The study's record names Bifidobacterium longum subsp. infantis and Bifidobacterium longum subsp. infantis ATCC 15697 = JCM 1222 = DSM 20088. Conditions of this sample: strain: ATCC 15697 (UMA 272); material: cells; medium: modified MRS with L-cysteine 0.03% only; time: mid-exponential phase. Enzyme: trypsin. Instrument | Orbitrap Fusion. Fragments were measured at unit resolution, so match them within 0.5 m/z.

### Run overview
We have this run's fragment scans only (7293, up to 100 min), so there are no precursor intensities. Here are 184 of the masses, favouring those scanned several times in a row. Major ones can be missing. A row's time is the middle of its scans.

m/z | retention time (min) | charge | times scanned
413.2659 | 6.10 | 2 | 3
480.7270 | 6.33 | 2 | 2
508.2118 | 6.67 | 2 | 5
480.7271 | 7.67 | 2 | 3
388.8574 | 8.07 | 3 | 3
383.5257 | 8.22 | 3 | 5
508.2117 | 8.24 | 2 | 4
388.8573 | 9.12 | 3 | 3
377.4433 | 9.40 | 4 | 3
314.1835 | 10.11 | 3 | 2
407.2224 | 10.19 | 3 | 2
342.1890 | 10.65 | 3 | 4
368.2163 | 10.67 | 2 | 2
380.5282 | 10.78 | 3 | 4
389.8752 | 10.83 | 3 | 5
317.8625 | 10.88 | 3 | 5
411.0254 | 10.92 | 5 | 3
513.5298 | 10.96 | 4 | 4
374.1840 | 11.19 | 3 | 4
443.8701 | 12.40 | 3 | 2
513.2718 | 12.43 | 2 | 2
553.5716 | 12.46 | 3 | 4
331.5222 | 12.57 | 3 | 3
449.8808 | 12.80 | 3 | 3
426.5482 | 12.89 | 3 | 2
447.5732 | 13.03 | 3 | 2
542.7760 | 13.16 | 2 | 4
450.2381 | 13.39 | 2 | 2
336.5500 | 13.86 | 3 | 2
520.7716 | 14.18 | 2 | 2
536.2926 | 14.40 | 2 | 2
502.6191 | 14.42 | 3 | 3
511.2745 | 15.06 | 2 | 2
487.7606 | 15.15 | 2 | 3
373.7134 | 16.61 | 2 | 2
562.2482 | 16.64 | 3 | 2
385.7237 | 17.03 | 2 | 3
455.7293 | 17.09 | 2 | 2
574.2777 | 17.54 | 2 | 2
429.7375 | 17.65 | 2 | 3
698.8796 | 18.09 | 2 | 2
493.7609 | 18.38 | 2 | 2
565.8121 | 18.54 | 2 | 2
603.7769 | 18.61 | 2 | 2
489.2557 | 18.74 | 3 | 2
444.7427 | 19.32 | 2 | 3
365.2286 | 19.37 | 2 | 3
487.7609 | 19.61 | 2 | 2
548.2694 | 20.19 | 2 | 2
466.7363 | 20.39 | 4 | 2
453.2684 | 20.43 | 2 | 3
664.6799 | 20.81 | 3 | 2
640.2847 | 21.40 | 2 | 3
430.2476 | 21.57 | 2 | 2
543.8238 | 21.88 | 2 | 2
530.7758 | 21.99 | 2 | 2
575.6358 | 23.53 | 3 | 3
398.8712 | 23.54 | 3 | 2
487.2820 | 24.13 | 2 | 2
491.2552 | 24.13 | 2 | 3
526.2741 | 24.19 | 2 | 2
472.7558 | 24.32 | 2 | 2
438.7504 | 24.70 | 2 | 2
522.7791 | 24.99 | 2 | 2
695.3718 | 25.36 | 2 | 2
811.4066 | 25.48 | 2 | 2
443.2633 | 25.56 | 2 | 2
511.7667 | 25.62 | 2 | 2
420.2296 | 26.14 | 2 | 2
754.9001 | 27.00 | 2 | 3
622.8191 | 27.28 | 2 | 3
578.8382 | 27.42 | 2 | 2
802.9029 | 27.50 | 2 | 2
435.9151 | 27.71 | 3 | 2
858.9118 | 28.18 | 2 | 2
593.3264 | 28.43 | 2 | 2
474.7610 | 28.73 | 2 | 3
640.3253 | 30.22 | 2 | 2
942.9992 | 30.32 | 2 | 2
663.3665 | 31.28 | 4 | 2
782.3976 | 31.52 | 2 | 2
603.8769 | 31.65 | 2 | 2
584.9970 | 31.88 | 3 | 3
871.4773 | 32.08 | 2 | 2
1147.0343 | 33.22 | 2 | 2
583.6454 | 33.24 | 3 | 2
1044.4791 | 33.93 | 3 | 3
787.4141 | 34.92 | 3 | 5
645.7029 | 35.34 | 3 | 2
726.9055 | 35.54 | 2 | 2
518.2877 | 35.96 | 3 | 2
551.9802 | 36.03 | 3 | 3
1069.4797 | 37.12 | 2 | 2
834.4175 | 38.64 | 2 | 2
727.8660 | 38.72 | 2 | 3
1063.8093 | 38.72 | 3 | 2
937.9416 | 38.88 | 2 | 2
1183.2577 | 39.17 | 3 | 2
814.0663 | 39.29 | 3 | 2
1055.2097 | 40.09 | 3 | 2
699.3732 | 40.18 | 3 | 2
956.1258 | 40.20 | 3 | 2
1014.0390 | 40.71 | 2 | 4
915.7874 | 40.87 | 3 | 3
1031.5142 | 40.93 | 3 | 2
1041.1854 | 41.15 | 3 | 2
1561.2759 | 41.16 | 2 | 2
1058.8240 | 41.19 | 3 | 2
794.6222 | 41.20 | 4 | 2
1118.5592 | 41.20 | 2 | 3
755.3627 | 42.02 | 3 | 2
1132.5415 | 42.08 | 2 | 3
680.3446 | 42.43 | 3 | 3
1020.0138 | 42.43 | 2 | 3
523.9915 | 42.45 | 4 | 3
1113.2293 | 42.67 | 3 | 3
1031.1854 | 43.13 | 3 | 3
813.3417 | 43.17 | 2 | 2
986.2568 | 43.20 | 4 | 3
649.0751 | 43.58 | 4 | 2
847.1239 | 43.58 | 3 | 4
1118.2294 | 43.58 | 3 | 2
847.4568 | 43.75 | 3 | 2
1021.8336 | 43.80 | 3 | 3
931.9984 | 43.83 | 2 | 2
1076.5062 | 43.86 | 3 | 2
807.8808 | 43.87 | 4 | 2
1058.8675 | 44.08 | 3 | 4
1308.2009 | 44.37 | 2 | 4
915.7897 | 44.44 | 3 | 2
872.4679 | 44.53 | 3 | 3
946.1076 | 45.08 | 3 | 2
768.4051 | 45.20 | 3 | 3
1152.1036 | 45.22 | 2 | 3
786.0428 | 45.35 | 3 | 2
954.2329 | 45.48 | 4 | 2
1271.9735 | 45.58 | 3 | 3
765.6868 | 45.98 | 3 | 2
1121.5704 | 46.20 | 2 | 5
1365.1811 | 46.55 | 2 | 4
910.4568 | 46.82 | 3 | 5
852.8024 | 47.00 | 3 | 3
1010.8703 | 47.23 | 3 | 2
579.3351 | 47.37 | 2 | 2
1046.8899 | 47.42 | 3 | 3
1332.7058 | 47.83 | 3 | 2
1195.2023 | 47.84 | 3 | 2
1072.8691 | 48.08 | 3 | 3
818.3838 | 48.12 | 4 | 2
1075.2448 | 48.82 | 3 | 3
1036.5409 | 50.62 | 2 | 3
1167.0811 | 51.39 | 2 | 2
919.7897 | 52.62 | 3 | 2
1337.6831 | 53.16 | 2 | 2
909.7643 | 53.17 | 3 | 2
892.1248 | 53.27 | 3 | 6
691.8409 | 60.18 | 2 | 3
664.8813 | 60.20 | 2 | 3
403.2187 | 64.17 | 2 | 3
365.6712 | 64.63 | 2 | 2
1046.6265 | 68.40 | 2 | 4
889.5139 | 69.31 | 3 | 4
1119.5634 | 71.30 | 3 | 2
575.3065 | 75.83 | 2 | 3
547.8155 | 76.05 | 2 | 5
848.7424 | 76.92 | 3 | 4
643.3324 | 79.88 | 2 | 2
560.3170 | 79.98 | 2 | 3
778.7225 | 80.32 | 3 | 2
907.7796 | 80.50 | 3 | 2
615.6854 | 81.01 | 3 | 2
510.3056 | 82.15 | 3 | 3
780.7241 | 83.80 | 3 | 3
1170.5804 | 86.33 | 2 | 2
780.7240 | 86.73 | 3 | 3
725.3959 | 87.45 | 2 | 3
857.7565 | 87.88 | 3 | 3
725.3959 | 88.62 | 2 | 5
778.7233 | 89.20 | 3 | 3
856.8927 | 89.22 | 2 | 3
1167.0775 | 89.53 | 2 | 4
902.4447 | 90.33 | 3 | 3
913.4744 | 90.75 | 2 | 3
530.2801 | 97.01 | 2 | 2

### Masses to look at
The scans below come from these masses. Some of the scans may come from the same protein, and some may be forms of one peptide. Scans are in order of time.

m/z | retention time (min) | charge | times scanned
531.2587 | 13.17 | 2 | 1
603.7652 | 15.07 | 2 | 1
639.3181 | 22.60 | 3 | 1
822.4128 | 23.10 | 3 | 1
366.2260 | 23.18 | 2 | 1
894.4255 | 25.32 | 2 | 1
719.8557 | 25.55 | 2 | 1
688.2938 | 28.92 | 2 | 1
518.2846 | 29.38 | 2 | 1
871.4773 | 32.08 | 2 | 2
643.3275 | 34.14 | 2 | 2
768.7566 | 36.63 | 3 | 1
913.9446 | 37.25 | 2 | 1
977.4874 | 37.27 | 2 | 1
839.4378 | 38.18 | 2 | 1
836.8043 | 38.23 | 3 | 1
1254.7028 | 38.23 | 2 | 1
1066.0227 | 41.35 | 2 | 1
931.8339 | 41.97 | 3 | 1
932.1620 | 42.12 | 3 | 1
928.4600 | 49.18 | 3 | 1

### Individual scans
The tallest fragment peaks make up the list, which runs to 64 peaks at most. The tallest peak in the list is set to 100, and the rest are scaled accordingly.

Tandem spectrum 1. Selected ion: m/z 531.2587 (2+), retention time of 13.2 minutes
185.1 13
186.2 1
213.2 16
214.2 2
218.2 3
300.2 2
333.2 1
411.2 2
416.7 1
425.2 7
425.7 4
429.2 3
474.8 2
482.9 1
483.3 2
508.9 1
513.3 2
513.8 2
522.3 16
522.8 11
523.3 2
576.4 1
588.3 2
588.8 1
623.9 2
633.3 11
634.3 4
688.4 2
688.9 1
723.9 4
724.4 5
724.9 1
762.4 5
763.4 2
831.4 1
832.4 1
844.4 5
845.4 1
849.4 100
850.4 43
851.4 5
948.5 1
ID: LVSEGNEDAK
Est. probability: 0.99
Protein: Acetate kinase (ackA, B7GSX6)
Matched peaks: 185.1: a2+; 213.2: b2+; 218.2: y2+; 300.2: b3+; 333.2: y3+; 411.2: b4-H2O+; 425.2: y8++; 429.2: b4+; 522.3: precursor-H2O++; 633.3: y6+; 634.3: y6+ M+1; 762.4: y7+; 763.4: y7+ M+1; 844.4: b8+; 845.4: b8+ M+1; 849.4: y8+; 850.4: y8+ M+1

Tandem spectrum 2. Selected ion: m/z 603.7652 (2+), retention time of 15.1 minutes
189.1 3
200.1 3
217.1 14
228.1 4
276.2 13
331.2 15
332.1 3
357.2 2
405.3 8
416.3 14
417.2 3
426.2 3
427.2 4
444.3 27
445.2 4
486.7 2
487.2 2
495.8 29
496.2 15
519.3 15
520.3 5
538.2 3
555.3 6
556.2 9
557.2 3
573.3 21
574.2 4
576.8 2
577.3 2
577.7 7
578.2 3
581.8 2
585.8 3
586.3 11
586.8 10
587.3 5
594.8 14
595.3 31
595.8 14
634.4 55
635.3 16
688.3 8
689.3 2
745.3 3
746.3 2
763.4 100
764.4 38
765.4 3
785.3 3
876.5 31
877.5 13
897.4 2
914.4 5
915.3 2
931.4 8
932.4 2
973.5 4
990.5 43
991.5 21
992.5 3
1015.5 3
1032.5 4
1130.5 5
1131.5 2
ID: SENLEDNETR
Est. probability: 0.99
Protein: DUF3566 domain-containing protein (Blon_0008, B7GSG6)
Matched peaks: 189.1: a2+; 200.1: b2-NH3+; 217.1: b2+; 276.2: y2+; 331.2: b3+; 405.3: y3+; 416.3: a4+; 426.2: b4-H2O+; 427.2: b4-NH3+; 444.3: b4+; 445.2: b4+ M+1; 495.8: y8++; 519.3: y4+; 520.3: y4+ M+1; 555.3: b5-H2O+; 556.2: b5-NH3+; 557.2: b5-NH3+ M+1; 573.3: b5+; 574.2: b5+ M+1; 594.8: precursor-H2O++; 634.4: y5+; 635.3: y5+ M+1; 688.3: b6+; 689.3: b6+ M+1; 745.3: y6-H2O+; 763.4: y6+; 764.4: y6+ M+1; 785.3: b7-NH3+; 876.5: y7+; 877.5: y7+ M+1; 914.4: b8-NH3+; 915.3: b8-NH3+ M+1; 931.4: b8+; 932.4: b8+ M+1; 973.5: y8-NH3+; 990.5: y8+; 991.5: y8+ M+1; 1015.5: b9-NH3+; 1032.5: b9+

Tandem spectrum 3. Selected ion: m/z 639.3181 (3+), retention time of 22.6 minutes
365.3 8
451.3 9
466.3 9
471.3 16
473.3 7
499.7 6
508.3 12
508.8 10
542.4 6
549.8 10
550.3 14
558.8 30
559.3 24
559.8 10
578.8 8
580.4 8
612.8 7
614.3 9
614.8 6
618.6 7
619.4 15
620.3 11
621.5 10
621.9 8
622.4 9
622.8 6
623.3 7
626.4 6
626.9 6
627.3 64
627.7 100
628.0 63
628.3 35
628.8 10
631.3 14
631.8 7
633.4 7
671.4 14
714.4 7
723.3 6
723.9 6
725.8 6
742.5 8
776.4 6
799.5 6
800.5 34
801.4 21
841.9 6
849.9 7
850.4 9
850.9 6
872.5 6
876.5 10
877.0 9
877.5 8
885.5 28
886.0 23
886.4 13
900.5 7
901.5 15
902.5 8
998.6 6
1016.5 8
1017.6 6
ID: KSAAIAEAGTDTYGNTFAK
Est. probability: 0.99
Protein: Acetate kinase (ackA, B7GSX6)
Matched peaks: 365.3: y3+; 466.3: y4+; 471.3: b5+; 508.3: b11++; 542.4: b6+; 549.8: b12-H2O++; 558.8: b12++; 580.4: y5+; 619.4: y6-H2O+; 631.3: b13-H2O++; 671.4: b7+; 723.3: y14++; 725.8: b15++; 742.5: b8+; 776.4: b16++; 799.5: b9+; 800.5: y7+; 801.4: y7+ M+1; 849.9: b17++; 876.5: b18-H2O++; 885.5: b18++ or y18-H2O++; 900.5: b10+; 901.5: y8+; 902.5: y8+ M+1; 1016.5: y9+; 1017.6: y9+ M+1

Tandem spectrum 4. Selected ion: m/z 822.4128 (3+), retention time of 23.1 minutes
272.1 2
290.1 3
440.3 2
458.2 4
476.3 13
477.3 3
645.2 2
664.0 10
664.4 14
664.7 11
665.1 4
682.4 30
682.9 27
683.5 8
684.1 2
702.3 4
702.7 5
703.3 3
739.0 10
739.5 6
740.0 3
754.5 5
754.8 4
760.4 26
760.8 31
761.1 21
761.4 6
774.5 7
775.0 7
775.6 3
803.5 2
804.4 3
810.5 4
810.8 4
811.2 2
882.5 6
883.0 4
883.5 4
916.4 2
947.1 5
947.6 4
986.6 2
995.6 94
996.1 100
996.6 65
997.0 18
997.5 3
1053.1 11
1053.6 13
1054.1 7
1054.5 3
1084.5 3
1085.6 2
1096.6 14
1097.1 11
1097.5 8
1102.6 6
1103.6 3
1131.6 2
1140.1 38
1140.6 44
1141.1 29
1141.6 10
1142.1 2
ID: SVSSDPEESALPSSGAATPVRPAPR
Est. probability: 0.90
Protein: DUF3566 domain-containing protein (Blon_0008, B7GSG6)
Matched peaks: 272.1: y2+; 440.3: y4+; 458.2: b5-H2O+; 476.3: b5+; 477.3: b5+ M+1; 664.4: y20+++; 682.4: y14++; 702.3: b7+; 739.0: y15++; 760.8: y23+++; 882.5: y18++; 947.1: y19++; 995.6: y20++; 1053.1: y21++ or b22-H2O++; 1084.5: b11-H2O+; 1096.6: y22++; 1102.6: b11+; 1103.6: b11+ M+1; 1140.1: y23++

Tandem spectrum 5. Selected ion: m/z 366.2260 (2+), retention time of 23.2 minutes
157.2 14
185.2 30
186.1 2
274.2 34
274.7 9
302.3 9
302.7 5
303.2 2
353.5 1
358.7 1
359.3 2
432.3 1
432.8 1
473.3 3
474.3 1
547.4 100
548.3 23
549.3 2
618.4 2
ID: LAPFGVK
Est. probability: 0.95
Protein: Acetate kinase (ackA, B7GSX6)
Matched peaks: 157.2: a2+; 185.2: b2+; 274.2: y5++; 303.2: y3+; 547.4: y5+; 548.3: y5+ M+1; 618.4: y6+

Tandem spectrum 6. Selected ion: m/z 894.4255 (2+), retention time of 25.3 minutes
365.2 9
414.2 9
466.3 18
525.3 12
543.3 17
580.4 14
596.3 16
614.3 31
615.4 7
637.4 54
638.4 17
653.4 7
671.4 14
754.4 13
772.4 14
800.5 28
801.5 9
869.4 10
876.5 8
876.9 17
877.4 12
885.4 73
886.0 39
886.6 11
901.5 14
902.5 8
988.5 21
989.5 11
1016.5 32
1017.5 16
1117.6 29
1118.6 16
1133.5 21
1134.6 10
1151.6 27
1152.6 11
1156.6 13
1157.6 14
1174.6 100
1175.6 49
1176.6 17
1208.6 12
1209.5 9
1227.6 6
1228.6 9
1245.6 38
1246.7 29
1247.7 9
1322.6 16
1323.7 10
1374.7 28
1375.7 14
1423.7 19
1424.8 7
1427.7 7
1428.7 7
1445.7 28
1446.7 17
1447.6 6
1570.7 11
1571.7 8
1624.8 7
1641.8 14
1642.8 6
Compared with scan 3, the neutral mass is about 128.10 Da lighter. Recurring here: scan 3's y3+, y4+, y5+, y7+, y8+ and y9+. Moved by the same mass: scan 3's b6+ to 414.2 (b5+ here), b7+ to 543.3 (b6+ here), b8+ to 614.3 (b7+ here), b9+ to 671.4 (b8+ here), b10+ to 772.4 (b9+ here).
ID: SAAIAEAGTDTYGNTFAK
Est. probability: 0.99
Protein: Acetate kinase (ackA, B7GSX6)
Matched peaks: 365.2: y3+; 414.2: b5+; 466.3: y4+; 525.3: b6-H2O+; 543.3: b6+; 580.4: y5+; 596.3: b7-H2O+; 614.3: b7+; 615.4: b7+ M+1; 637.4: y6+; 638.4: y6+ M+1; 653.4: b8-H2O+; 671.4: b8+; 754.4: b9-H2O+; 772.4: b9+; 800.5: y7+; 801.5: y7+ M+1; 869.4: b10-H2O+; 885.4: precursor-H2O++; 901.5: y8+; 902.5: y8+ M+1; 988.5: b11+; 989.5: b11+ M+1; 1016.5: y9+; 1017.5: y9+ M+1; 1117.6: y10+; 1118.6: y10+ M+1; 1133.5: b12-H2O+; 1134.6: b12-H2O+ M+1; 1151.6: b12+; 1152.6: b12+ M+1; 1156.6: y11-H2O+; 1157.6: y11-NH3+; 1174.6: y11+; 1175.6: y11+ M+1; 1208.6: b13+; 1209.5: b13+ M+1; 1227.6: y12-H2O+; 1228.6: y12-NH3+; 1245.6: y12+; 1246.7: y12+ M+1; 1322.6: b14+; 1323.7: b14+ M+1; 1374.7: y13+; 1375.7: y13+ M+1; 1423.7: b15+; 1424.8: b15+ M+1; 1427.7: y14-H2O+; 1445.7: y14+; 1446.7: y14+ M+1; 1570.7: b16+; 1571.7: b16+ M+1; 1624.8: b17-NH3+; 1641.8: b17+; 1642.8: b17+ M+1

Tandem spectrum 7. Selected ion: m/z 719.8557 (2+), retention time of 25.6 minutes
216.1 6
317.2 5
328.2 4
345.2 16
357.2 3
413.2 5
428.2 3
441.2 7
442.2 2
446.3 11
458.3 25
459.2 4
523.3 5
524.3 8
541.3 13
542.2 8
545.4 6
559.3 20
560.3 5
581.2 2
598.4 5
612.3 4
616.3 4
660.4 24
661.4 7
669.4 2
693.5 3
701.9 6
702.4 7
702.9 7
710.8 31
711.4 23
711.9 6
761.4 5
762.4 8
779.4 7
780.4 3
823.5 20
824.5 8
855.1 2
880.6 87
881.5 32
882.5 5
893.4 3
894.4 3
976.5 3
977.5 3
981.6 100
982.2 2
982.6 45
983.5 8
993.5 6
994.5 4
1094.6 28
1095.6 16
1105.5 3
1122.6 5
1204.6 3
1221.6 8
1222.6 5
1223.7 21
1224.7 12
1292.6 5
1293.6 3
ID: TNELTGYDVEVAK
Est. probability: 0.99
Protein: Extracellular solute-binding protein, family 3 (Blon_0760, B7GPY4)
Matched peaks: 216.1: b2+; 328.2: b3-NH3+; 345.2: b3+; 428.2: y4-H2O+; 441.2: b4-NH3+; 442.2: b4-NH3+ M+1; 446.3: y4+; 458.3: b4+; 459.2: b4+ M+1; 541.3: b5-H2O+; 545.4: y5+; 559.3: b5+; 560.3: b5+ M+1; 598.4: b6-H2O+; 612.3: y11++; 616.3: b6+; 660.4: y6+; 661.4: y6+ M+1; 669.4: y12++; 710.8: precursor-H2O++; 761.4: b7-H2O+; 762.4: b7-NH3+; 779.4: b7+; 780.4: b7+ M+1; 823.5: y7+; 824.5: y7+ M+1; 880.6: y8+; 881.5: y8+ M+1; 894.4: b8+; 976.5: b9-NH3+; 981.6: y9+; 993.5: b9+; 994.5: b9+ M+1; 1094.6: y10+; 1095.6: y10+ M+1; 1105.5: b10-NH3+; 1122.6: b10+; 1204.6: b11-NH3+; 1221.6: b11+; 1222.6: b11+ M+1; 1223.7: y11+; 1224.7: y11+ M+1; 1292.6: b12+; 1293.6: b12+ M+1

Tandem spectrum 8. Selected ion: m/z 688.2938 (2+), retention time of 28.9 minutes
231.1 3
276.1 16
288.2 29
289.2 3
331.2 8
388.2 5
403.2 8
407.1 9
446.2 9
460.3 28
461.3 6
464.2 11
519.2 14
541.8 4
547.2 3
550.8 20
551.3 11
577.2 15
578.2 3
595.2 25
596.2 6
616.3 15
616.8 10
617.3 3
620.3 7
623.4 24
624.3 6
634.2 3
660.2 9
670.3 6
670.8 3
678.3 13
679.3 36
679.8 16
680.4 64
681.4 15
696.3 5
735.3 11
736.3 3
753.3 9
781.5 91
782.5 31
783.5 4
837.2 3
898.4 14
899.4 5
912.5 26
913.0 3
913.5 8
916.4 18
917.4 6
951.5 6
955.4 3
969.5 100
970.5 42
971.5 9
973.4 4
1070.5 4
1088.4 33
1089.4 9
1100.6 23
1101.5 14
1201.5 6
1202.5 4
ID: SGMMGMTGYGDLR
Est. probability: 0.99
Protein: Acetate kinase (ackA, B7GSX6)
Matched peaks: 276.1: b3+; 288.2: y2+; 403.2: y3+; 407.1: b4+; 446.2: b5-H2O+; 460.3: y4+; 461.3: y4+ M+1; 464.2: b5+; 541.8: y10-H2O++; 550.8: y10++; 577.2: b6-H2O+; 578.2: b6-H2O+ M+1; 595.2: b6+; 596.2: b6+ M+1; 616.3: y11++; 623.4: y5+; 624.3: y5+ M+1; 678.3: b7-H2O+; 679.3: precursor-H2O++; 680.4: y6+; 681.4: y6+ M+1; 696.3: b7+; 735.3: b8-H2O+; 753.3: b8+; 781.5: y7+; 782.5: y7+ M+1; 898.4: b9-H2O+; 912.5: y8+; 916.4: b9+; 917.4: b9+ M+1; 951.5: y9-H2O+; 955.4: b10-H2O+; 969.5: y9+; 970.5: y9+ M+1; 973.4: b10+; 1070.5: b11-H2O+; 1088.4: b11+; 1089.4: b11+ M+1; 1100.6: y10+; 1101.5: y10+ M+1; 1201.5: b12+; 1202.5: b12+ M+1

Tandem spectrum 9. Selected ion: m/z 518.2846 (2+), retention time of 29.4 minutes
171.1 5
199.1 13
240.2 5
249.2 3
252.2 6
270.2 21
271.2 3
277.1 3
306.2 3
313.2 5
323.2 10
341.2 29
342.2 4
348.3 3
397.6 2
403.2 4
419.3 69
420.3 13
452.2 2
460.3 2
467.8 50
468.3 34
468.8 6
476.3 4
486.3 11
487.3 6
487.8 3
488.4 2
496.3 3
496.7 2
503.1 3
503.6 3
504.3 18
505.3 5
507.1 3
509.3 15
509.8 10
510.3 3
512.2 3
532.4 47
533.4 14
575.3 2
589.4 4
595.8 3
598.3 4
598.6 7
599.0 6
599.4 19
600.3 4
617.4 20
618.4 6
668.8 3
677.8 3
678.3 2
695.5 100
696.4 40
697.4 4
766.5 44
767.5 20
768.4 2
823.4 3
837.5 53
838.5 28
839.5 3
ID: TPAAYLPFR
Est. probability: 0.99
Protein: Extracellular solute-binding protein, family 3 (Blon_0760, B7GPY4)
Matched peaks: 171.1: a2+; 199.1: b2+; 252.2: b3-H2O+; 270.2: b3+; 313.2: a4+; 323.2: b4-H2O+; 341.2: b4+; 348.3: y5++; 419.3: y3+; 420.3: y3+ M+1; 467.8: y8++; 476.3: a5+; 486.3: b5-H2O+; 504.3: b5+; 505.3: b5+ M+1; 509.3: precursor-H2O++; 532.4: y4+; 533.4: y4+ M+1; 589.4: a6+; 599.4: b6-H2O+; 600.3: b6-H2O+ M+1; 617.4: b6+; 618.4: b6+ M+1; 695.5: y5+; 696.4: y5+ M+1; 766.5: y6+; 767.5: y6+ M+1; 837.5: y7+; 838.5: y7+ M+1

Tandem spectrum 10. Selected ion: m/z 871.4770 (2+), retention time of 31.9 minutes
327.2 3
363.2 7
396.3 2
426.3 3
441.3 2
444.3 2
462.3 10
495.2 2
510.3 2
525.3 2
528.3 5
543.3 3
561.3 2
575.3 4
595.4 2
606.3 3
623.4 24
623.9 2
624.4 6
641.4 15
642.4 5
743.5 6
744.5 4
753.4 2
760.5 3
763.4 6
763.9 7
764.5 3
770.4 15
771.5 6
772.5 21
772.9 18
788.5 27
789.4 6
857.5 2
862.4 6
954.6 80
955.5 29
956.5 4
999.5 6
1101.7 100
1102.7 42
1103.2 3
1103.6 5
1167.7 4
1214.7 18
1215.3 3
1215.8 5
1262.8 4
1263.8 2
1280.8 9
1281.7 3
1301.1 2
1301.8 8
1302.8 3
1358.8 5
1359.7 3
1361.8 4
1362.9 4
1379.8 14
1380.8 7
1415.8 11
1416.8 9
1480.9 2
ID: VVQGGSIFPNPALVTDK
Est. probability: 0.99
Protein: Acetate kinase (ackA, B7GSX6)
Matched peaks: 327.2: b3+; 363.2: y3+; 441.3: b5+; 444.3: y4-H2O+; 462.3: y4+; 510.3: b6-H2O+; 528.3: b6+; 575.3: y5+; 623.4: b7-H2O+; 641.4: b7+; 642.4: b7+ M+1; 743.5: y7+; 760.5: a8+; 770.4: b8-H2O+; 772.5: y15++; 788.5: b8+; 789.4: b8+ M+1; 954.6: y9+; 955.5: y9+ M+1; 999.5: b10+; 1101.7: y10+; 1102.7: y10+ M+1; 1167.7: b12+; 1214.7: y11+; 1262.8: b13-H2O+; 1280.8: b13+; 1281.7: b13+ M+1; 1301.8: y12+; 1302.8: y12+ M+1; 1358.8: y13+; 1359.7: y13+ M+1; 1361.8: b14-H2O+; 1362.9: b14-NH3+; 1379.8: b14+; 1380.8: b14+ M+1; 1415.8: y14+; 1416.8: y14+ M+1; 1480.9: b15+

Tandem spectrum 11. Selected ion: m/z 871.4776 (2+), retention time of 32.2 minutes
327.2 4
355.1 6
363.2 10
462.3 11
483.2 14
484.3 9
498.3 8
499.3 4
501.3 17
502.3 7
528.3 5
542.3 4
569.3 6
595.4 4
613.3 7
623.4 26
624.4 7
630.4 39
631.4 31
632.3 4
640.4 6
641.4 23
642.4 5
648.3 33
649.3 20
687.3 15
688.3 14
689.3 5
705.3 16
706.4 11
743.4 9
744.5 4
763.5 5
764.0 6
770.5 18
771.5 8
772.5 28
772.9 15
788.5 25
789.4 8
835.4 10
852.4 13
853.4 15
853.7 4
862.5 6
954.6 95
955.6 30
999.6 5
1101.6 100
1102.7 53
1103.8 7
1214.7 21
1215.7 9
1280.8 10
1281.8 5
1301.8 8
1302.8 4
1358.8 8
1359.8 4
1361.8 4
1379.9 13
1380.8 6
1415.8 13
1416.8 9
Same precursor as scan 10 and at about the same time. The peaks in common include scan 10's y7+, y9+, y10+, y11+, y12+, y13+, y14+ and y15++.
ID: VVQGGSIFPNPALVTDK
Est. probability: 0.99
Protein: Acetate kinase (ackA, B7GSX6)
Matched peaks: 327.2: b3+; 363.2: y3+; 462.3: y4+; 528.3: b6+; 542.3: y10-H2O++; 613.3: a7+; 623.4: b7-H2O+; 641.4: b7+; 642.4: b7+ M+1; 743.4: y7+; 744.5: y7+ M+1; 763.5: y15-H2O++; 770.5: b8-H2O+; 772.5: y15++; 788.5: b8+; 789.4: b8+ M+1; 862.5: precursor-H2O++; 954.6: y9+; 955.6: y9+ M+1; 999.6: b10+; 1101.6: y10+; 1102.7: y10+ M+1; 1214.7: y11+; 1215.7: y11+ M+1; 1280.8: b13+; 1281.8: b13+ M+1; 1301.8: y12+; 1302.8: y12+ M+1; 1358.8: y13+; 1359.8: y13+ M+1; 1361.8: b14-H2O+; 1379.9: b14+; 1380.8: b14+ M+1; 1415.8: y14+; 1416.8: y14+ M+1

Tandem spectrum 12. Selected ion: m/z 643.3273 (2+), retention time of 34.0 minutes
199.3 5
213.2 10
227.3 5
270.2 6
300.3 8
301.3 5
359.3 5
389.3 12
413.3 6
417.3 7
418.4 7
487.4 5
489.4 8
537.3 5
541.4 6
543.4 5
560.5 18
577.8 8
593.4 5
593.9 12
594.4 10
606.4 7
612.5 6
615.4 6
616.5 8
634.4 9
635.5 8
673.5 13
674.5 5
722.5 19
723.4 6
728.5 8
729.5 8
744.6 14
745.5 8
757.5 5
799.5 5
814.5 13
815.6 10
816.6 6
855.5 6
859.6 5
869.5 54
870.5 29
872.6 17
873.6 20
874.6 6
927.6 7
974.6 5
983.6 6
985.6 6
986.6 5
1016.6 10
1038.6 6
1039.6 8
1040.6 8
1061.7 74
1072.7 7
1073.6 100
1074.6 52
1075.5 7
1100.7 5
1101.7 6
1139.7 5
ID: VLGFFEEYGPK
Est. probability: 0.99
Protein: Acetate kinase (ackA, B7GSX6)
Matched peaks: 213.2: b2+; 227.3: y2-NH3+; 270.2: b3+; 301.3: y3+; 389.3: a4+; 417.3: b4+; 537.3: y9++; 593.4: y5+; 593.9: y10++; 634.4: precursor-H2O++; 722.5: y6+; 723.4: y6+ M+1; 869.5: y7+; 870.5: y7+ M+1; 985.6: b8+; 1016.6: y8+; 1073.6: y9+; 1074.6: y9+ M+1; 1139.7: b10+

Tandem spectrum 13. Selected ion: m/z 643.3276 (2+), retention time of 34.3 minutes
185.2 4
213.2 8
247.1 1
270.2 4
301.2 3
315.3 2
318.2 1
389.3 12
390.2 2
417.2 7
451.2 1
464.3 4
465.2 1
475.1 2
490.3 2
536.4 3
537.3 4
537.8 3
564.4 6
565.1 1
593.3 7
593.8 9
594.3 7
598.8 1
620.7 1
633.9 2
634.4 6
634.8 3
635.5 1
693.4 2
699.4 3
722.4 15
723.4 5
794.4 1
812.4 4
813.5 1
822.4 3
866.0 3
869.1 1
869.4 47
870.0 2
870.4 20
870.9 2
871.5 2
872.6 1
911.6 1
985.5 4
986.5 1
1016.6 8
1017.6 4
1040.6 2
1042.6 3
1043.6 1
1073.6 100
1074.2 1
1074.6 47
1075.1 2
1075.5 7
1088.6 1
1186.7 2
The same precursor as scan 12 and at about the same time. Recurring here: that scan's y3+, y5+, y6+, y7+, y8+, y9+, y9++ and y10++.
ID: VLGFFEEYGPK
Est. probability: 0.99
Protein: Acetate kinase (ackA, B7GSX6)
Matched peaks: 185.2: a2+; 213.2: b2+; 270.2: b3+; 301.2: y3+; 389.3: a4+; 417.2: b4+; 464.3: y4+; 465.2: y4+ M+1; 536.4: a5+; 537.3: y9++; 564.4: b5+; 593.3: y5+; 593.8: y10++; 634.4: precursor-H2O++; 693.4: b6+; 722.4: y6+; 723.4: y6+ M+1; 822.4: b7+; 869.4: y7+; 985.5: b8+; 986.5: b8+ M+1; 1016.6: y8+; 1017.6: y8+ M+1; 1042.6: b9+; 1043.6: b9+ M+1; 1073.6: y9+; 1186.7: y10+

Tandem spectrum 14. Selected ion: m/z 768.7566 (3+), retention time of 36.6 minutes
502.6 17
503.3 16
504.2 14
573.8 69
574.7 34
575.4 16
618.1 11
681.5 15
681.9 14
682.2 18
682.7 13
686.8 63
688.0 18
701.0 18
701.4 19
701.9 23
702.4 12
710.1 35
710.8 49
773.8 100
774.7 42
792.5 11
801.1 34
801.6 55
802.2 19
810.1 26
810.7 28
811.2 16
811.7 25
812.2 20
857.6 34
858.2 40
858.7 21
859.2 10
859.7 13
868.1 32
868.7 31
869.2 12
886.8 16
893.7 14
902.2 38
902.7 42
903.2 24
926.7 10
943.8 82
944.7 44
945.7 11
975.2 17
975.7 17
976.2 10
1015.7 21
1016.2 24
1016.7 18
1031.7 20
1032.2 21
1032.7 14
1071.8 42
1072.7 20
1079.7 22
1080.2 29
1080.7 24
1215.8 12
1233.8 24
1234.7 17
ID: ELLDVLAEHNVQGLSIANLQK
Est. probability: 0.99
Protein: Dihydroorotate dehydrogenase (quinone) (Blon_2065, B7GUI3)
Matched peaks: 502.6: y4+; 681.5: b12++; 686.8: y6+; 688.0: y6+ M+1; 710.1: b13++; 773.8: y7+; 774.7: y7+ M+1; 810.1: b15++; 868.1: y16++; 886.8: y8+; 902.2: b17++; 926.7: y9-NH3+; 943.8: y9+; 944.7: y9+ M+1; 975.2: y18++; 1015.7: b19++; 1031.7: y19++; 1071.8: y10+; 1072.7: y10+ M+1; 1233.8: b11+; 1234.7: b11+ M+1

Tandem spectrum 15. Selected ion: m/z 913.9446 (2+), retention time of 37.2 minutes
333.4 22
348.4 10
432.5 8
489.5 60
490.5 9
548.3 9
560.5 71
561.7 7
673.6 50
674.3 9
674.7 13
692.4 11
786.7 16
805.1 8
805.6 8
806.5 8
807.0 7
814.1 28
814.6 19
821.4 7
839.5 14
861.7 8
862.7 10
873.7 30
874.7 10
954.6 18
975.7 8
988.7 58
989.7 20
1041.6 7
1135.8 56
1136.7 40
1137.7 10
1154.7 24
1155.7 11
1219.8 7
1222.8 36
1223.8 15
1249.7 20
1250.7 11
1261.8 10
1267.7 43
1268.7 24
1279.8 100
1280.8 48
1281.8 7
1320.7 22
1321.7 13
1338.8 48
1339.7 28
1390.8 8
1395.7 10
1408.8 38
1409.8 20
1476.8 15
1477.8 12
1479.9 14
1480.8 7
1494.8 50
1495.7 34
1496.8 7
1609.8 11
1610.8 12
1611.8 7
ID: AEFAEGSFDSLLAGVDAK
Est. probability: 0.99
Protein: Extracellular solute-binding protein, family 3 (Blon_0760, B7GPY4)
Matched peaks: 333.4: y3+; 348.4: b3+; 432.5: y4+; 489.5: y5+; 490.5: y5+ M+1; 560.5: y6+; 561.7: y6+ M+1; 673.6: y7+; 674.3: b7-H2O+; 692.4: b7+; 786.7: y8+; 805.1: y16-H2O++; 814.1: y16++; 821.4: b8-H2O+; 839.5: b8+; 873.7: y9+; 874.7: y9+ M+1; 954.6: b9+; 988.7: y10+; 989.7: y10+ M+1; 1041.6: b10+; 1135.8: y11+; 1136.7: y11+ M+1; 1154.7: b11+; 1155.7: b11+ M+1; 1222.8: y12+; 1223.8: y12+ M+1; 1249.7: b12-H2O+; 1250.7: b12-H2O+ M+1; 1261.8: y13-H2O+; 1267.7: b12+; 1268.7: b12+ M+1; 1279.8: y13+; 1280.8: y13+ M+1; 1320.7: b13-H2O+; 1321.7: b13-H2O+ M+1; 1338.8: b13+; 1339.7: b13+ M+1; 1390.8: y14-H2O+; 1395.7: b14+; 1408.8: y14+; 1409.8: y14+ M+1; 1479.9: y15+; 1480.8: y15+ M+1; 1494.8: b15+; 1495.7: b15+ M+1; 1609.8: b16+; 1610.8: b16+ M+1

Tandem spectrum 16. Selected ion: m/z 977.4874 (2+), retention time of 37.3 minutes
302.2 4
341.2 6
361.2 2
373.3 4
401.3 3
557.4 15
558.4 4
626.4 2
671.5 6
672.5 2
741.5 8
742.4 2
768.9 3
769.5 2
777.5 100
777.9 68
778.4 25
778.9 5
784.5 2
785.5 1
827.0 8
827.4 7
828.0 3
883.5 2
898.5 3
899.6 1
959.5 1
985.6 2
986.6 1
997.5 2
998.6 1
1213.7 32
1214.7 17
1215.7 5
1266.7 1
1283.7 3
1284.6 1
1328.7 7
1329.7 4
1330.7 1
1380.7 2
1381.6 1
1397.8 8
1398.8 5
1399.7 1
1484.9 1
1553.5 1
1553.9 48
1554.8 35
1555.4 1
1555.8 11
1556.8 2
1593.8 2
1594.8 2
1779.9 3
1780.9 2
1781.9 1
ID: MGLVPQDPMSNLNPVWR
Est. probability: 0.99
Protein: ABC transporter related (Blon_0925, B7GQE5)
Matched peaks: 302.2: b3+; 373.3: a4+; 401.3: b4+; 557.4: y4+; 558.4: y4+ M+1; 626.4: b6+; 671.5: y5+; 672.5: y5+ M+1; 741.5: b7+; 742.4: b7+ M+1; 777.5: y13++; 784.5: y6+; 785.5: y6+ M+1; 827.0: y14++; 898.5: y7+; 899.6: y7+ M+1; 985.6: y8+; 986.6: y8+ M+1; 1213.7: y10+; 1214.7: y10+ M+1; 1283.7: b12+; 1284.6: b12+ M+1; 1328.7: y11+; 1329.7: y11+ M+1; 1380.7: b13-NH3+; 1381.6: b13-NH3+ M+1; 1397.8: b13+; 1398.8: b13+ M+1; 1553.9: y13+; 1554.8: y13+ M+1; 1779.9: b16+; 1780.9: b16+ M+1

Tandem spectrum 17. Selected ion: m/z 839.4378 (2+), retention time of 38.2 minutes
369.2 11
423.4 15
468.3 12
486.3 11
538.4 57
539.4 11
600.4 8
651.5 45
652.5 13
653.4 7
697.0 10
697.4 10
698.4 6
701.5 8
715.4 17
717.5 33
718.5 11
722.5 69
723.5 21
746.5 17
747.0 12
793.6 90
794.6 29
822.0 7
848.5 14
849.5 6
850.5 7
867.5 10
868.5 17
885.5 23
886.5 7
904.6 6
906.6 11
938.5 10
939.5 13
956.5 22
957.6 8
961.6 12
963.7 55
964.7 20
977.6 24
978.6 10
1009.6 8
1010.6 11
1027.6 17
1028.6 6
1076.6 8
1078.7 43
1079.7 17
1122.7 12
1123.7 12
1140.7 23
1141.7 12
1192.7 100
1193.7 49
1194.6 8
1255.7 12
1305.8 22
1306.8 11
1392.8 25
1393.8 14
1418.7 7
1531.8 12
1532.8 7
ID: ADVSLNDGLAALDYLK
Est. probability: 0.99
Protein: Extracellular solute-binding protein, family 3 (Blon_0760, B7GPY4)
Matched peaks: 423.4: y3+; 468.3: b5-H2O+; 486.3: b5+; 538.4: y4+; 539.4: y4+ M+1; 600.4: b6+; 651.5: y5+; 652.5: y5+ M+1; 697.0: y13++; 697.4: b7-H2O+; 715.4: b7+; 722.5: y6+; 723.5: y6+ M+1; 746.5: y14++; 793.6: y7+; 794.6: y7+ M+1; 867.5: b9-H2O+; 868.5: b9-NH3+; 885.5: b9+; 886.5: b9+ M+1; 906.6: y8+; 938.5: b10-H2O+; 939.5: b10-NH3+; 956.5: b10+; 957.6: b10+ M+1; 963.7: y9+; 964.7: y9+ M+1; 1009.6: b11-H2O+; 1010.6: b11-NH3+; 1027.6: b11+; 1028.6: b11+ M+1; 1078.7: y10+; 1079.7: y10+ M+1; 1122.7: b12-H2O+; 1123.7: b12-NH3+; 1140.7: b12+; 1141.7: b12+ M+1; 1192.7: y11+; 1193.7: y11+ M+1; 1255.7: b13+; 1305.8: y12+; 1306.8: y12+ M+1; 1392.8: y13+; 1393.8: y13+ M+1; 1418.7: b14+; 1531.8: b15+; 1532.8: b15+ M+1

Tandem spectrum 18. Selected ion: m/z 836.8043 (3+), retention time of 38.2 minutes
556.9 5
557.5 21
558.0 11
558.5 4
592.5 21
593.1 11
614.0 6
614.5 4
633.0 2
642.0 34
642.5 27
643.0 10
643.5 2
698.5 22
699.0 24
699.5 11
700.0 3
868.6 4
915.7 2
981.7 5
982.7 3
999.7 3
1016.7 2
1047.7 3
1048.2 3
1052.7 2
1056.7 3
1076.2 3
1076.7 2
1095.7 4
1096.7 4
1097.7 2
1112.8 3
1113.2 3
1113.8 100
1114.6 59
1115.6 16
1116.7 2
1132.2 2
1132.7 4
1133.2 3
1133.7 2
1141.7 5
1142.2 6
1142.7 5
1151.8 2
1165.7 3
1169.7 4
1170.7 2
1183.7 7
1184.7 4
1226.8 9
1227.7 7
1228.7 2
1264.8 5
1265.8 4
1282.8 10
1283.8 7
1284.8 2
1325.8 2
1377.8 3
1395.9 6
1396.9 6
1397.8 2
ID: IISTPDSSVVIAVIPTNEELAIAR
Est. probability: 0.55
Also possible: VISTPDSSVIIAVIPTNEELAIAR (0.35)
More than one peptide fits the precursor and some of the fragments.
Protein: Acetate kinase (ackA, B7GSX6), if the peptide is right
Matched peaks (first sequence): 557.5: y10++; 592.5: b12++; 642.0: b13++; 698.5: b14++; 915.7: y8+; 981.7: b10-H2O+; 982.7: b10-H2O+ M+1; 1016.7: y9+; 1047.7: y20++; 1112.8: b11+; 1113.8: y10+; 1114.6: y10+ M+1; 1141.7: y22++; 1165.7: b12-H2O+; 1183.7: b12+; 1184.7: b12+ M+1; 1226.8: y11+; 1227.7: y11+ M+1; 1264.8: b13-H2O+; 1265.8: b13-H2O+ M+1; 1282.8: b13+; 1283.8: b13+ M+1; 1325.8: y12+; 1395.9: b14+

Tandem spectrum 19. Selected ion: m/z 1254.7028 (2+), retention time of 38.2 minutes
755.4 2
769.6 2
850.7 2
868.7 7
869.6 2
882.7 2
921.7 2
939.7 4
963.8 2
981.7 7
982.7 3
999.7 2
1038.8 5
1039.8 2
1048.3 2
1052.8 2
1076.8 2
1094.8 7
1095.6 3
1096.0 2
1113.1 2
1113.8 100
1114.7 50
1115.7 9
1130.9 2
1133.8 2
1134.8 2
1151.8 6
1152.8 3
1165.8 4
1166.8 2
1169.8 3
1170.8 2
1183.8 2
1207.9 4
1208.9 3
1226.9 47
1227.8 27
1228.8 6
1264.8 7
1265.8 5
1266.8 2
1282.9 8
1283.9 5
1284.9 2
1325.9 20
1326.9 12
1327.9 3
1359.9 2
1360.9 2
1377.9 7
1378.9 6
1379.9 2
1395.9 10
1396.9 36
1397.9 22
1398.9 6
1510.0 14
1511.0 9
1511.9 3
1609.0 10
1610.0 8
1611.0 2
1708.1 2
ID: IISTPDSSVVIAVIPTNEELAIAR
Est. probability: 0.65
Also possible: VISTPDSSVIIAVIPTNEELAIAR (0.20)
More than one peptide fits the precursor and some of the fragments.
Protein: Acetate kinase (ackA, B7GSX6), if the peptide is right
Matched peaks (first sequence): 981.7: b10-H2O+; 982.7: b10-H2O+ M+1; 1094.8: b11-H2O+; 1113.8: y10+; 1114.7: y10+ M+1; 1165.8: b12-H2O+; 1166.8: b12-H2O+ M+1; 1183.8: b12+; 1226.9: y11+; 1227.8: y11+ M+1; 1264.8: b13-H2O+; 1265.8: b13-H2O+ M+1; 1282.9: b13+; 1283.9: b13+ M+1; 1325.9: y12+; 1326.9: y12+ M+1; 1377.9: b14-H2O+; 1395.9: b14+; 1396.9: y13+; 1397.9: y13+ M+1; 1510.0: y14+; 1511.0: y14+ M+1; 1609.0: y15+; 1610.0: y15+ M+1

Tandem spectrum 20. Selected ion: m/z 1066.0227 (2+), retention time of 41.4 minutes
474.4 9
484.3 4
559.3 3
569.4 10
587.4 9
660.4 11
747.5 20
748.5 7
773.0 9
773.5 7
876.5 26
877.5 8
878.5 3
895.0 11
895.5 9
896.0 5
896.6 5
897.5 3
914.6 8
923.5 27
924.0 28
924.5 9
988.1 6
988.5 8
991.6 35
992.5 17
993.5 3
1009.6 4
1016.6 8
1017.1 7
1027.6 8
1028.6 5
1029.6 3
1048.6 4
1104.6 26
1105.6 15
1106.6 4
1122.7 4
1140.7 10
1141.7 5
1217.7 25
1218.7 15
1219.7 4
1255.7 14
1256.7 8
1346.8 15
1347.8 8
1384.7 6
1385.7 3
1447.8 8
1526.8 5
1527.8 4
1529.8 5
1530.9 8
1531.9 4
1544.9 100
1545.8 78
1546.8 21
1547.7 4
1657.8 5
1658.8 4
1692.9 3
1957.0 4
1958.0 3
ID: VGEGPFPTELLDESGEWLR
Est. probability: 0.99
Protein: Adenylosuccinate synthetase (purA, B7GT29)
Matched peaks: 474.4: y3+; 559.3: a6+; 569.4: b6-H2O+; 587.4: b6+; 660.4: y5+; 747.5: y6+; 748.5: y6+ M+1; 773.0: y13++; 876.5: y7+; 877.5: y7+ M+1; 895.0: y15++; 914.6: b9+; 923.5: y16++; 988.1: y17++; 991.6: y8+; 992.5: y8+ M+1; 1009.6: b10-H2O+; 1016.6: y18++; 1027.6: b10+; 1028.6: b10+ M+1; 1104.6: y9+; 1105.6: y9+ M+1; 1122.7: b11-H2O+; 1140.7: b11+; 1141.7: b11+ M+1; 1217.7: y10+; 1218.7: y10+ M+1; 1255.7: b12+; 1256.7: b12+ M+1; 1346.8: y11+; 1347.8: y11+ M+1; 1384.7: b13+; 1385.7: b13+ M+1; 1447.8: y12+; 1526.8: y13-H2O+; 1544.9: y13+; 1545.8: y13+ M+1; 1657.8: b16+; 1658.8: b16+ M+1; 1957.0: b18+

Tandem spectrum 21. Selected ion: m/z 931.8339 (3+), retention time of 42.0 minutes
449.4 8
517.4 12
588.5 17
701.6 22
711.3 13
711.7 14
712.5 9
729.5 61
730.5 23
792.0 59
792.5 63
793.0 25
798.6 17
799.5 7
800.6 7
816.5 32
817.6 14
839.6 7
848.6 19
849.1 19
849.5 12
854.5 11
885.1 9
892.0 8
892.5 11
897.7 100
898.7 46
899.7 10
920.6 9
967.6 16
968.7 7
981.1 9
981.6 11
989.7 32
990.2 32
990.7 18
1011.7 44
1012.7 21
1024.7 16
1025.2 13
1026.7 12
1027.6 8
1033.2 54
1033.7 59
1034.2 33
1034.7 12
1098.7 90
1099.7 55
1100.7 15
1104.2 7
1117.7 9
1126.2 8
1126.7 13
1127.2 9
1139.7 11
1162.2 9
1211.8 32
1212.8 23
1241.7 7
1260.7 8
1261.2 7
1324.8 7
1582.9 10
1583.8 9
ID: GIATEAWSPLGGTGGNLLSNPVLAEIGAK
Est. probability: 0.99
Protein: 2,5-didehydrogluconate reductase (Blon_0820, B7GQ43)
Matched peaks: 449.4: y9++; 517.4: y5+; 588.5: y6+; 701.6: y7+; 729.5: b7+; 730.5: b7+ M+1; 792.0: b17++; 798.6: b8-H2O+; 799.5: b8-H2O+ M+1; 816.5: b8+; 817.6: b8+ M+1; 839.6: b18-H2O++; 848.6: b18++; 892.0: b19++; 897.7: y9+; 898.7: y9+ M+1; 989.7: y21++; 1011.7: y10+; 1012.7: y10+ M+1; 1026.7: b10+; 1027.6: b10+ M+1; 1033.2: y22++; 1098.7: y11+; 1099.7: y11+ M+1; 1126.2: y23++; 1211.8: y12+; 1212.8: y12+ M+1; 1241.7: b13+; 1582.9: b17+; 1583.8: b17+ M+1

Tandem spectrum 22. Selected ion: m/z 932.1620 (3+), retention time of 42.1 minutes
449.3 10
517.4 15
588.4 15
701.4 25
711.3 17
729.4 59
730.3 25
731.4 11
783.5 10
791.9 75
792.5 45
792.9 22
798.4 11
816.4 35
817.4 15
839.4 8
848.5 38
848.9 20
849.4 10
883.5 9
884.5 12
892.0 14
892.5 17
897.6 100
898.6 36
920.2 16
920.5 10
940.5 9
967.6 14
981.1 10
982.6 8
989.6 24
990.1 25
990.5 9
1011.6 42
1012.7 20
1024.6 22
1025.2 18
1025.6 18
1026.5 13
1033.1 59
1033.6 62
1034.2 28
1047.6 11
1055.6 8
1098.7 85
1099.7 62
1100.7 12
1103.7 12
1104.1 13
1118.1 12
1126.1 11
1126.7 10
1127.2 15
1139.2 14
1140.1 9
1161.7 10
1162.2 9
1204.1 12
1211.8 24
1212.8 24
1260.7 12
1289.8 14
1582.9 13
ID: GIATEAWSPLGGTGGNLLSN(deam)PVLAEIGAK
Est. probability: 0.40
Also possible: GIATEAWSPLGGTGGNLLSNPVLAEIGAK selected as M+1 (0.35); GIATEAWSPLGGTGGN(deam)LLSNPVLAEIGAK (0.10)
Protein: 2,5-didehydrogluconate reductase (Blon_0820, B7GQ43)
Matched peaks (first sequence): 449.3: y9++; 517.4: y5+; 588.4: y6+; 701.4: y7+; 711.3: b7-H2O+ or y14-H2O++; 729.4: b7+; 730.3: b7+ M+1; 791.9: b17++; 798.4: b8-H2O+; 816.4: b8+; 817.4: b8+ M+1; 848.5: b18++; 892.0: b19++; 897.6: y9+; 898.6: y9+ M+1; 990.1: y21++; 1033.6: y22++; 1047.6: b22++; 1104.1: b23++; 1126.7: y23++; 1162.2: y24++; 1204.1: b25++; 1260.7: b26++; 1582.9: b17+

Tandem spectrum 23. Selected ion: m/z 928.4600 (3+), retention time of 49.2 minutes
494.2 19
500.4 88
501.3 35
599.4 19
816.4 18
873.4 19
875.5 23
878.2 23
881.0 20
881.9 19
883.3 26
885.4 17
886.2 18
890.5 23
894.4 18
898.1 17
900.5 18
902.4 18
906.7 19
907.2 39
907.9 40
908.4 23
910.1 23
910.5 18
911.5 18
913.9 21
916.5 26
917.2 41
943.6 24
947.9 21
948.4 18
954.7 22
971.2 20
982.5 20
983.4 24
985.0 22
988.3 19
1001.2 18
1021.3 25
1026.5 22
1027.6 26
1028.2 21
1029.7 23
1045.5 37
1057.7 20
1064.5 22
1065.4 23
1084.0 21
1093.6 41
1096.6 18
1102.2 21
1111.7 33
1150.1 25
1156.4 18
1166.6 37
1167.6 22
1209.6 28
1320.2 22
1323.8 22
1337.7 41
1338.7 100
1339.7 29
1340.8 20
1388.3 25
ID: DVASLLGYAIADTITIGDSDNDTAMLK
Est. probability: 0.60
Protein: Cof-like hydrolase (Blon_1475, B7GRX6), if the peptide is right
Matched peaks: 599.4: b6+; 890.5: b9+; 907.2: y8+; 947.9: y18++; 983.4: y19++; 1064.5: y20++; 1102.2: b22-H2O++; 1166.6: y11+; 1167.6: y11+ M+1

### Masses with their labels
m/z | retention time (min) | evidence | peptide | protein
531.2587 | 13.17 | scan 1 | LVSEGNEDAK | ackA
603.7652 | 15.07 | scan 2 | SENLEDNETR | DUF3566 domain-containing protein (B7GSG6)
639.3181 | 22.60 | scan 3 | KSAAIAEAGTDTYGNTFAK | ackA
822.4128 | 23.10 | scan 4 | SVSSDPEESALPSSGAATPVRPAPR | DUF3566 domain-containing protein (B7GSG6)
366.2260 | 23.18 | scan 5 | LAPFGVK | ackA
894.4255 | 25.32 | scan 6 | SAAIAEAGTDTYGNTFAK | ackA
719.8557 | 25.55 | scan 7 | TNELTGYDVEVAK | Extracellular solute-binding protein, family 3 (B7GPY4)
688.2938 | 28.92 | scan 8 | SGMMGMTGYGDLR | ackA
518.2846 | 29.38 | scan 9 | TPAAYLPFR | Extracellular solute-binding protein, family 3 (B7GPY4)
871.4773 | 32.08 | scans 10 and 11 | VVQGGSIFPNPALVTDK | ackA
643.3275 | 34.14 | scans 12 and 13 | VLGFFEEYGPK | ackA
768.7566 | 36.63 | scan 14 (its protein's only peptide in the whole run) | ELLDVLAEHNVQGLSIANLQK | Dihydroorotate dehydrogenase (quinone) (B7GUI3) (rests on one peptide)
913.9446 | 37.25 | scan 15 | AEFAEGSFDSLLAGVDAK | Extracellular solute-binding protein, family 3 (B7GPY4)
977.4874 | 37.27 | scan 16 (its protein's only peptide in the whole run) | MGLVPQDPMSNLNPVWR | ABC transporter related (B7GQE5) (rests on one peptide)
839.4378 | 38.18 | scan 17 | ADVSLNDGLAALDYLK | Extracellular solute-binding protein, family 3 (B7GPY4)
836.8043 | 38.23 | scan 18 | IISTPDSSVVIAVIPTNEELAIAR (uncertain) | ackA, if the peptide is right
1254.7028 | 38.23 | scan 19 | IISTPDSSVVIAVIPTNEELAIAR (uncertain) | ackA, if the peptide is right
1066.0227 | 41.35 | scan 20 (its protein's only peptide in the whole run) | VGEGPFPTELLDESGEWLR | purA (rests on one peptide)
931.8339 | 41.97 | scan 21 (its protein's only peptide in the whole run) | GIATEAWSPLGGTGGNLLSNPVLAEIGAK | 2,5-didehydrogluconate reductase (B7GQ43) (rests on one peptide)
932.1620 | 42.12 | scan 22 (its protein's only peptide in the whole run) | GIATEAWSPLGGTGGNLLSN(deam)PVLAEIGAK (modification uncertain) | 2,5-didehydrogluconate reductase (B7GQ43) (rests on one peptide)
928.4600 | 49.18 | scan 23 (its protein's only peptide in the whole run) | DVASLLGYAIADTITIGDSDNDTAMLK (uncertain) | Cof-like hydrolase (B7GRX6), if the peptide is right (rests on one peptide)

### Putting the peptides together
- Scans 1, 3, 5, 6, 8, 10, 11, 12 and 13: 7 peptides of Acetate kinase (ackA, B7GSX6). These scans cover residues 69-79, 92-108, 272-284, 289-298, 346-352 and 391-409 of its 409 residues. Scans 18 and 19 may belong here too.
- Scans 2 and 4: 2 peptides of DUF3566 domain-containing protein (Blon_0008, B7GSG6). These scans cover residues 2-11 and 40-64 of its 188 residues.
- Scans 7, 9, 15 and 17: 4 peptides of Extracellular solute-binding protein, family 3 (Blon_0760, B7GPY4). These scans cover residues 64-76, 86-103, 193-208 and 224-232 of its 270 residues.